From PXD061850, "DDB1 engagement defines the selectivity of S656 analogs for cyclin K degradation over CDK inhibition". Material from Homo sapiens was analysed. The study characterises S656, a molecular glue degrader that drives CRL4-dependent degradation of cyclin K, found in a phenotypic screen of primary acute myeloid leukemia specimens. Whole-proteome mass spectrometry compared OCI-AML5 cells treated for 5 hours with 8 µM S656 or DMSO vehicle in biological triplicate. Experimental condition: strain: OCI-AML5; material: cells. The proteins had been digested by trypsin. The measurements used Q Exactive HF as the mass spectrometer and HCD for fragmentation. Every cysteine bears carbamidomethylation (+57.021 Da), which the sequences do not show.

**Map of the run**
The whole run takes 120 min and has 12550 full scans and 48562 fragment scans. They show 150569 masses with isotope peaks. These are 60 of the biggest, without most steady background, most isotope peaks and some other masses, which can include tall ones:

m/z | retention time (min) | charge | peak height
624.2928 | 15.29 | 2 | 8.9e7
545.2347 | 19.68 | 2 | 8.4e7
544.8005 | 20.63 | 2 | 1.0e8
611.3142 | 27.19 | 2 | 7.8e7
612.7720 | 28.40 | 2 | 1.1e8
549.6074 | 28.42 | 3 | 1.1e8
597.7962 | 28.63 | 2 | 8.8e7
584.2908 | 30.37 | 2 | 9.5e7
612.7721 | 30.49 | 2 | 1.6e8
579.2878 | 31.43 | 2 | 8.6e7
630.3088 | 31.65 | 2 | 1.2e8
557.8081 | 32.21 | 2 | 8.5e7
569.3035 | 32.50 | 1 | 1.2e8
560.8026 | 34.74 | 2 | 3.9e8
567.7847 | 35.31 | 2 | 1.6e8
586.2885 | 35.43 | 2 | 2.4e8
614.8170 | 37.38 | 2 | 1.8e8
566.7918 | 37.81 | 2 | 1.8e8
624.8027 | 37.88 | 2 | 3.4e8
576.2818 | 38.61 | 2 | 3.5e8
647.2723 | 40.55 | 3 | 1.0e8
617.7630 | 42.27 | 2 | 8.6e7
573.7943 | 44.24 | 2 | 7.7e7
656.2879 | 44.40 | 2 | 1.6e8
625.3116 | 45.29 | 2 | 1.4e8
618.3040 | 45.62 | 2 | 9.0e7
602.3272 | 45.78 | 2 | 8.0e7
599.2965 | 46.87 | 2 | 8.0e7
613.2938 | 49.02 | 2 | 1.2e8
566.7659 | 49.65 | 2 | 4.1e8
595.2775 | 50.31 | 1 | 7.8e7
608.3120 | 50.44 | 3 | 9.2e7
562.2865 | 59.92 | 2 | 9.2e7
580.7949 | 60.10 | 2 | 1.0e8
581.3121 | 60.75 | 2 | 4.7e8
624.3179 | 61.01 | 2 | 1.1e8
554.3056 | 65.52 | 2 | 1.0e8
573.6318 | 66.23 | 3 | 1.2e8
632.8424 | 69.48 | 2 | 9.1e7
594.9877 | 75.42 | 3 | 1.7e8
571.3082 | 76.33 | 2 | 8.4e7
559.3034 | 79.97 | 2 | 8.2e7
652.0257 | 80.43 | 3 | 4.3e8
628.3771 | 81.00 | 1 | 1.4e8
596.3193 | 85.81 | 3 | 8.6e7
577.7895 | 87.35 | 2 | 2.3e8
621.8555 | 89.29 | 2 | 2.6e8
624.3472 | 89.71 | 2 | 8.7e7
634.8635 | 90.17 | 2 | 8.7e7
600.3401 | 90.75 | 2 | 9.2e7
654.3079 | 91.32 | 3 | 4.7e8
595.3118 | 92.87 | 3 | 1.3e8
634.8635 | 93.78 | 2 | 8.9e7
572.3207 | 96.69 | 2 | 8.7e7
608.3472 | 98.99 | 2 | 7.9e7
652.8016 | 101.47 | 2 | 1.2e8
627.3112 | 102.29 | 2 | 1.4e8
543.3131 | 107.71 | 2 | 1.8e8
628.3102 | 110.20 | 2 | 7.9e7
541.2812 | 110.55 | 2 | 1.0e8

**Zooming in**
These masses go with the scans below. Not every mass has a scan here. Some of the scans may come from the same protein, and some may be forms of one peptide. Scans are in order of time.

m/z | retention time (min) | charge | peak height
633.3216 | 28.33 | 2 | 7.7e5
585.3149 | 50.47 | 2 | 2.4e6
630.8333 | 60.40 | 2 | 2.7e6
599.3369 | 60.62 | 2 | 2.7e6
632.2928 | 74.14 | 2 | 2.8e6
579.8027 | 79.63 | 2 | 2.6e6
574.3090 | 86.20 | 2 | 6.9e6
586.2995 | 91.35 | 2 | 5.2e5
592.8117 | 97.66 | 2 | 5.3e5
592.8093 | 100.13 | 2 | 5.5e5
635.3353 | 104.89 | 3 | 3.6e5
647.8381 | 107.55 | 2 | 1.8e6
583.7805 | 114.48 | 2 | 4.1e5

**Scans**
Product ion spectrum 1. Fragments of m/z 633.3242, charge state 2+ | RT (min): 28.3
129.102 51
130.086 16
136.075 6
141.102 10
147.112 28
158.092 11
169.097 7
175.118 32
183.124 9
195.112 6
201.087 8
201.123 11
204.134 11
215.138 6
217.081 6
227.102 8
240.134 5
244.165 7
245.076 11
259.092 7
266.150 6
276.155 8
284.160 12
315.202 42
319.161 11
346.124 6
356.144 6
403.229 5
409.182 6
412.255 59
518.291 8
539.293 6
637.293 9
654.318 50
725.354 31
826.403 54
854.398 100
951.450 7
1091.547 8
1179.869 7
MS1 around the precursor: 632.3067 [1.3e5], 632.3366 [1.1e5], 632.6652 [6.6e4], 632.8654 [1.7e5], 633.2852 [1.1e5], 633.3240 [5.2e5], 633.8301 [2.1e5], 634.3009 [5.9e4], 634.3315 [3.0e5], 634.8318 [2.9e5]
Best hit: [+26.0157]-RNEIDAEPPAK
Assignment confidence: 0.85
Could also be: nothing close
Source protein: Ribosome biogenesis protein BRX1 homolog (BRIX1, Q8TDN6)
Annotated peaks:
129.102	y1-H2O
130.086	y1-NH3
141.102	internal PA-CO
147.112	y1
169.097	internal PA
183.124	b1
195.112	internal PP
201.087	internal AE
201.123	y2-NH3
227.102	internal EP
266.150	internal PPA
315.202	y3
409.182	b3-NH3
412.255	y4
539.293	b4
637.293	b5-NH3
654.318	b5
725.354	b6
826.403	a7
854.398	b7
951.450	b8

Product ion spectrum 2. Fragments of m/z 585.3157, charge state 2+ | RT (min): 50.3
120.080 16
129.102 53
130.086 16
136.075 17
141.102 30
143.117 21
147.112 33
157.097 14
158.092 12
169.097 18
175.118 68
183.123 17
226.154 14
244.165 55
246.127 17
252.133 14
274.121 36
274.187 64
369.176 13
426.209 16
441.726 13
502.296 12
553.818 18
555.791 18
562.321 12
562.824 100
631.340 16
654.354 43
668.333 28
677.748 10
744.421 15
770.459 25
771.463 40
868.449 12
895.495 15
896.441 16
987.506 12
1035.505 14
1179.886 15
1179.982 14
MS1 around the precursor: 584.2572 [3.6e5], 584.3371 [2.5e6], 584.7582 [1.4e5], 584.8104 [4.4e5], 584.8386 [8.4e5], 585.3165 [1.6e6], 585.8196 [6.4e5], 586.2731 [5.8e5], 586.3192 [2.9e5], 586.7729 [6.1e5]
Best hit: [+26.0157]-RQDLEVEVR
Assignment confidence: 0.85
Could also be: nothing close
Source protein: Extended synaptotagmin-2 (ESYT2, A0FGR8)
Annotated peaks:
158.092	y1-NH3
175.118	y1
183.123	b1
274.187	y2
426.209	b3
502.296	y4
631.340	y5
668.333	b5
744.421	y6
868.449	a7
896.441	b7
987.506	y8

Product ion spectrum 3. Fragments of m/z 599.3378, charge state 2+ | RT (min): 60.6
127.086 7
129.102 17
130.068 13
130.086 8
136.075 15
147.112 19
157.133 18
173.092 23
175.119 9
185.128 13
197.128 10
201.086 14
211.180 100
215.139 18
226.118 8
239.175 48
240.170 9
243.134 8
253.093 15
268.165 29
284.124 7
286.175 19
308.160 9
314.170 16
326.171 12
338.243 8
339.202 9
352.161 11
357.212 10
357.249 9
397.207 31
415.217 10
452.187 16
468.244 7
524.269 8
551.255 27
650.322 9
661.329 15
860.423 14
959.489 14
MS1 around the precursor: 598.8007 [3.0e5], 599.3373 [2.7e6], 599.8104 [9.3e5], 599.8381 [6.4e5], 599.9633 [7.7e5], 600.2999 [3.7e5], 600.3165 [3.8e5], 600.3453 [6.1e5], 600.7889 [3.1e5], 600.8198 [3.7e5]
Best hit: [+26.0157]-VLVAQHDVYK
Assignment confidence: 0.80
Could also be: nothing close
Source protein: Electron transfer flavoprotein subunit alpha, mitochondrial (ETFA, P13804), if the peptide is right
Annotated peaks:
129.102	y1-H2O
130.086	y1-NH3
136.075	Y immonium
147.112	y1
211.180	a2
239.175	b2
338.243	b3
352.161	internal HDV
452.187	internal AQHD
524.269	y4
661.329	y5
860.423	y7
959.489	y8

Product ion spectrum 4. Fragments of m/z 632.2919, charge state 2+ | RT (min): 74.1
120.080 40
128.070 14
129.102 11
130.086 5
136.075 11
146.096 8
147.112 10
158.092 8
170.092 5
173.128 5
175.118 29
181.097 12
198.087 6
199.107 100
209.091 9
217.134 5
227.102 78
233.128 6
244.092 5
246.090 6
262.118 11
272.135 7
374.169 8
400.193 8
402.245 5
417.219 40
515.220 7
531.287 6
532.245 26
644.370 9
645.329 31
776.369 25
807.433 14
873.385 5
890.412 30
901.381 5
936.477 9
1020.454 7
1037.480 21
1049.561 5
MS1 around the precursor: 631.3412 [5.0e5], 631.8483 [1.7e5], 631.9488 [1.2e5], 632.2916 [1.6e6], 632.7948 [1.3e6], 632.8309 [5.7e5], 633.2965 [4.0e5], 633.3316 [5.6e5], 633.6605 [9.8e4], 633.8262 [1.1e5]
Best hit: [+26.0157]-EAFNMIDQNR
Assignment confidence: 0.90
Could also be: nothing close
Source protein: Myosin regulatory light chain 12A (MYL12A, P19105) (or a close relative)
Annotated peaks:
120.080	F immonium
128.070	a1
158.092	y1-NH3
175.118	y1
199.107	a2
209.091	b2-H2O
227.102	b2
244.092	internal DQ
246.090	internal NM
262.118	internal FN
272.135	y2-NH3
374.169	b3
400.193	y3-NH3
417.219	y3
515.220	y4-NH3
532.245	y4
645.329	y5
776.369	y6
873.385	y7-NH3
890.412	y7
1020.454	y8-NH3
1037.480	y8

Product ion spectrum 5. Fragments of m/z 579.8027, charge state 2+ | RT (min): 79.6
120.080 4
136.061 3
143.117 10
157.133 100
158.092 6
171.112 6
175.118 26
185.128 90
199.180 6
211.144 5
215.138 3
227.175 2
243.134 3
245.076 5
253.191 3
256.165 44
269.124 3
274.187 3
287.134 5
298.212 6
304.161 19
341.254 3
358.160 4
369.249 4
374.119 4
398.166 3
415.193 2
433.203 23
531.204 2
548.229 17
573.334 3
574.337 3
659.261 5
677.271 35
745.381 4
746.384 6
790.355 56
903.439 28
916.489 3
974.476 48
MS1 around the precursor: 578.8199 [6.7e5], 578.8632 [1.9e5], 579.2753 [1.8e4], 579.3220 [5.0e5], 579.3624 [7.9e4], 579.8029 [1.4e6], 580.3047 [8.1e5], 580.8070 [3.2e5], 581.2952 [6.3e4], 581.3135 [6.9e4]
Best hit: ALALLEDEER
Assignment confidence: 0.99
Could also be: nothing close
Source protein: Extended synaptotagmin-2 (ESYT2, A0FGR8)
Annotated peaks:
157.133	a2
158.092	y1-NH3
175.118	y1
185.128	b2
199.180	internal LL-CO
215.138	internal LE-CO
227.175	internal LL
243.134	internal LE
245.076	internal ED
256.165	b3
287.134	y2-NH3
298.212	internal LAL
304.161	y2
341.254	a4
358.160	internal LED
369.249	b4
374.119	internal EDE
415.193	y3-H2O
433.203	y3
531.204	y4-NH3
548.229	y4
659.261	y5-H2O
677.271	y5
790.355	y6
903.439	y7
974.476	y8

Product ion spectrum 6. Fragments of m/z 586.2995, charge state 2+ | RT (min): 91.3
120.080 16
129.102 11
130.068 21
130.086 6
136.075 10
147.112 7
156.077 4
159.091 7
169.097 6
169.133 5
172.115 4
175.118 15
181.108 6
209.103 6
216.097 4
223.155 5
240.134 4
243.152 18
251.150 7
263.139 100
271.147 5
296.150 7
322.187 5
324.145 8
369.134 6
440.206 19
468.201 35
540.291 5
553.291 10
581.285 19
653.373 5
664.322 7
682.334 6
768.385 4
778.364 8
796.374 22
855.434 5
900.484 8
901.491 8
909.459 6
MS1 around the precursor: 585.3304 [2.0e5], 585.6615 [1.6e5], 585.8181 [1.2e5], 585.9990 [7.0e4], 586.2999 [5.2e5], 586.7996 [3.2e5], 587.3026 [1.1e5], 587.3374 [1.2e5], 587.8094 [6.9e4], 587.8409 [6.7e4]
Best hit: VCAHITNIPF
Assignment confidence: 0.99
Could also be: nothing close
Source protein: RNA-binding protein 12 (RBM12, Q9NTZ6)
Annotated peaks:
120.080	F immonium
181.108	internal AH-CO
209.103	internal AH
216.097	internal TN
223.155	internal HI-CO
251.150	internal HI
263.139	y2
322.187	internal AHI
369.134	internal CAH
440.206	a4
468.201	b4
553.291	a5
581.285	b5
664.322	b6-H2O
682.334	b6
768.385	a7
778.364	b7-H2O
796.374	b7
909.459	b8

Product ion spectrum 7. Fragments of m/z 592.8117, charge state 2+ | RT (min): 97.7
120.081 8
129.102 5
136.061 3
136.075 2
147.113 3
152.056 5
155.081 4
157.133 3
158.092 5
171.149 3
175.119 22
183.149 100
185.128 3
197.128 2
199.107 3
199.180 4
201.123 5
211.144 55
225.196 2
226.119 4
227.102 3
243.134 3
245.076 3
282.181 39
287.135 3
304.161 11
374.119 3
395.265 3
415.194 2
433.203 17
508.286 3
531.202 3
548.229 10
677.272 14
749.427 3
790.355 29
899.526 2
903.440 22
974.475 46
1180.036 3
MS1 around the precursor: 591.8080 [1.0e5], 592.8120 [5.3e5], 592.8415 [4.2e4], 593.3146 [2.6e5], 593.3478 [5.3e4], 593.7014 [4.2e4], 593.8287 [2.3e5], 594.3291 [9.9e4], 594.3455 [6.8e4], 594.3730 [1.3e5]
Compared with scan 5, the neutral mass is about 26.02 Da heavier. The peaks in common include that scan's y1, y2, y3, y4, y5, y6, y7 and y8. Moved by the same mass: that scan's b2 to 211.144, b3 to 282.181, b4 to 395.265.
Best hit: [+26.0157]-ALALLEDEER
Assignment confidence: 0.85
Could also be: nothing close
Source protein: Extended synaptotagmin-2 (ESYT2, A0FGR8)
Annotated peaks:
157.133	internal LA-CO
158.092	y1-NH3
175.119	y1
183.149	a2
185.128	internal LA
211.144	b2
243.134	internal LE
245.076	internal ED
282.181	b3
287.135	y2-NH3
304.161	y2
374.119	internal EDE
395.265	b4
415.194	y3-H2O
433.203	y3
531.202	y4-NH3
548.229	y4
677.272	y5
790.355	y6
903.440	y7
974.475	y8

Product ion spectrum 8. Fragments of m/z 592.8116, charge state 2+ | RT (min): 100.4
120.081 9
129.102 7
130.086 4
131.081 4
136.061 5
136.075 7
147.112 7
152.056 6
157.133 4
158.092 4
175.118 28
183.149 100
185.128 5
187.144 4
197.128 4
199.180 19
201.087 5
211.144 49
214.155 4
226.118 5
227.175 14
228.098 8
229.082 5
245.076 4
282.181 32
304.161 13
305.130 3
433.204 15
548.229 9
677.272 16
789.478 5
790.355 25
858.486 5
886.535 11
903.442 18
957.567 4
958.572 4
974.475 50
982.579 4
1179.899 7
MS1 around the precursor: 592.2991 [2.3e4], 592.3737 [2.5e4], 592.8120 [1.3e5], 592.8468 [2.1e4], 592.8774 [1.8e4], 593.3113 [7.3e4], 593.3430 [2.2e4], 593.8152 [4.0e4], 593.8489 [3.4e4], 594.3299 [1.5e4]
Same precursor as scan 7, but 3 min later. Recurring here: that scan's y1, y2, y3, y4, y5, y6, y7 and y8.
Best hit: [+26.0157]-ALALLEDEER
Assignment confidence: 0.80
Could also be: nothing close
Source protein: Extended synaptotagmin-2 (ESYT2, A0FGR8), if the peptide is right
Annotated peaks:
157.133	internal LA-CO
158.092	y1-NH3
175.118	y1
183.149	a2
185.128	internal LA
199.180	internal LL-CO
211.144	b2
227.175	internal LL
245.076	internal ED
282.181	b3
304.161	y2
433.204	y3
548.229	y4
677.272	y5
790.355	y6
903.442	y7
974.475	y8

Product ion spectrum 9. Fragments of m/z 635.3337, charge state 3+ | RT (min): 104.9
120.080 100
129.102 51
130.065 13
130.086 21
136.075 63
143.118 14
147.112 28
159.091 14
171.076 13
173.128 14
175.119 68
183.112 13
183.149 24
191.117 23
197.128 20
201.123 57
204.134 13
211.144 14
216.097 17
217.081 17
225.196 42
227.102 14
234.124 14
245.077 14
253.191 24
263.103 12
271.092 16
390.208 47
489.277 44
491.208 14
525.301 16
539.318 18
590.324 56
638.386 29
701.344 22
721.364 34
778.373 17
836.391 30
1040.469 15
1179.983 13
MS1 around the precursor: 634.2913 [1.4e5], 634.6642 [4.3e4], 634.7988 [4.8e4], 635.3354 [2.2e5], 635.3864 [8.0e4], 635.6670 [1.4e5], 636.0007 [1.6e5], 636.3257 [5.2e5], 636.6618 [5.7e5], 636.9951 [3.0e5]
Best hit: VPLSQLLTSEDMTVSQR
Assignment confidence: 0.99
Could also be: nothing close
Source protein: Extended synaptotagmin-2 (ESYT2, A0FGR8)
Annotated peaks:
175.119	y1
197.128	b2
390.208	y3
489.277	y4
525.301	b5
539.318	internal PLSQL
590.324	y5
638.386	b6
721.364	y6
836.391	y7

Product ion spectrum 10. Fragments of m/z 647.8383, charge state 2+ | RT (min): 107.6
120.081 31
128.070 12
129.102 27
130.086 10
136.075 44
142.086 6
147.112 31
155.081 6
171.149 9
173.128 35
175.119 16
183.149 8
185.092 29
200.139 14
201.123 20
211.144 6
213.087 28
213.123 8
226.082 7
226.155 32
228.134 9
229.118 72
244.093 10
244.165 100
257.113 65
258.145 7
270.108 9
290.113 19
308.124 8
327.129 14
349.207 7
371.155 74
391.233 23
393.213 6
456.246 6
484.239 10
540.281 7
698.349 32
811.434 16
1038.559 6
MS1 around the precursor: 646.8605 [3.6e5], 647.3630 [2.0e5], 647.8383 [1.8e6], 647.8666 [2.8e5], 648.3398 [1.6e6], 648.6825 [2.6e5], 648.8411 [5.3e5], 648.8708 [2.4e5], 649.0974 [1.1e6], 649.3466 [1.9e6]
Best hit: [+26.0157]-TENLLGSYFPK
Assignment confidence: 0.85
Could also be: nothing close
Source protein: Proteasome activator complex subunit 1 (PSME1, Q06323)
Annotated peaks:
120.081	F immonium
128.070	b1
129.102	y1-H2O
130.086	y1-NH3
136.075	Y immonium
147.112	y1
200.139	internal NL-CO
226.082	internal EN-H2O
226.155	y2-H2O
228.134	internal NL
229.118	a2
244.093	internal EN
244.165	y2
257.113	b2
258.145	internal LGS
290.113	internal GSY-H2O
308.124	internal GSY
371.155	b3
391.233	y3
456.246	a4
484.239	b4
698.349	y6
811.434	y7
1038.559	y9

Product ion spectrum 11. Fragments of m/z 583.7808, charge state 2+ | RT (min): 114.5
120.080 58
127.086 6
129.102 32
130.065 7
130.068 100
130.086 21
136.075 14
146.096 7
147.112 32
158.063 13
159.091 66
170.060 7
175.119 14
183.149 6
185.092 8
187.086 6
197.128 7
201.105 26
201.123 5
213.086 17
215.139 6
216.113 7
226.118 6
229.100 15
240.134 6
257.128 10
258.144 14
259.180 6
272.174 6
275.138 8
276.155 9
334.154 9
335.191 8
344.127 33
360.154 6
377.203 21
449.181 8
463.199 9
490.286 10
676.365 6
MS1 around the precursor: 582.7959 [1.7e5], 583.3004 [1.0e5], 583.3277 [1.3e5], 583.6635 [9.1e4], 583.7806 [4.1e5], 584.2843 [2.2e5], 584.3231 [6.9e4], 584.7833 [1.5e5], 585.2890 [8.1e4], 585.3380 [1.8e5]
Best hit: [+26.0157]-MADFWLTEK
Assignment confidence: 0.90
Could also be: nothing close
Source protein: Large ribosomal subunit protein bL17m (MRPL17, Q9NRX2)
Annotated peaks:
120.080	F immonium
129.102	y1-H2O
130.068	a1
130.086	y1-NH3
147.112	y1
158.063	b1
159.091	W immonium
197.128	internal LT-H2O
201.105	a2
215.139	internal LT
229.100	b2
258.144	y2-H2O
276.155	y2
334.154	internal FW
344.127	b3
377.203	y3
449.181	internal DFW
490.286	y4
676.365	y5

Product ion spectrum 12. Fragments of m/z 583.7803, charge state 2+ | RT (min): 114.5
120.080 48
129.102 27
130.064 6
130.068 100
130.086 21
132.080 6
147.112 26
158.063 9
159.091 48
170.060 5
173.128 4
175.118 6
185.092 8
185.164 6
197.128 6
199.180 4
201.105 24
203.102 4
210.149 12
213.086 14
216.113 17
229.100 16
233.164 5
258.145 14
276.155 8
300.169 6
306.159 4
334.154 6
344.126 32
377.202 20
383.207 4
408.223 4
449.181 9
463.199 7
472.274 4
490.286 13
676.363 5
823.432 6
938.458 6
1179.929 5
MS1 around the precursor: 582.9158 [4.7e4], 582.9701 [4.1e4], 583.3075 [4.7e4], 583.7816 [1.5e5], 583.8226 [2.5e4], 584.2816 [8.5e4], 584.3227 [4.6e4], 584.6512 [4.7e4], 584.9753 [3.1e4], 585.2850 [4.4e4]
The same precursor as scan 11 and at about the same time. The peaks in common include that scan's b1, b2, b3, y1, y2, y3, y4 and y5.
Best hit: [+26.0157]-MADFWLTEK
Assignment confidence: 0.90
Could also be: nothing close
Source protein: Large ribosomal subunit protein bL17m (MRPL17, Q9NRX2)
Annotated peaks:
120.080	F immonium
129.102	y1-H2O
130.068	a1
130.086	y1-NH3
147.112	y1
158.063	b1
159.091	W immonium
201.105	a2
229.100	b2
258.145	y2-H2O
276.155	y2
300.169	internal WL
306.159	internal FW-CO
334.154	internal FW
344.126	b3
377.202	y3
449.181	internal DFW
472.274	y4-H2O
490.286	y4
676.363	y5
823.432	y6
938.458	y7

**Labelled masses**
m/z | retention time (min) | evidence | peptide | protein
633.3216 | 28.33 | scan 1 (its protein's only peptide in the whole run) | [+26.0157]-RNEIDAEPPAK | BRIX1 (rests on one peptide)
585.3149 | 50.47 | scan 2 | [+26.0157]-RQDLEVEVR | ESYT2
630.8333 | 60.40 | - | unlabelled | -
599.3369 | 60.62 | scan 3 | [+26.0157]-VLVAQHDVYK (uncertain) | ETFA, if the peptide is right
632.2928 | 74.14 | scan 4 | [+26.0157]-EAFNMIDQNR | MYL12A (or a close relative)
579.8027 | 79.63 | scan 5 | ALALLEDEER | ESYT2
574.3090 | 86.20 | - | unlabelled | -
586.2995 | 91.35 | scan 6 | VCAHITNIPF | RBM12
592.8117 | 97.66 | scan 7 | [+26.0157]-ALALLEDEER | ESYT2
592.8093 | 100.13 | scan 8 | [+26.0157]-ALALLEDEER (uncertain) | ESYT2, if the peptide is right
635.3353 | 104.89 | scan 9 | VPLSQLLTSEDMTVSQR | ESYT2
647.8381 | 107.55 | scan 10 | [+26.0157]-TENLLGSYFPK | PSME1
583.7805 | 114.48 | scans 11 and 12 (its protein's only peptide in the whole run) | [+26.0157]-MADFWLTEK | MRPL17 (rests on one peptide)

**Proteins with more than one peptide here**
- Scans 2, 5, 7 and 9: 3 peptides of Extended synaptotagmin-2 (ESYT2, A0FGR8). These scans cover residues 163-172, 597-605 and 618-634 of its 921 residues. Scan 8 may belong here too.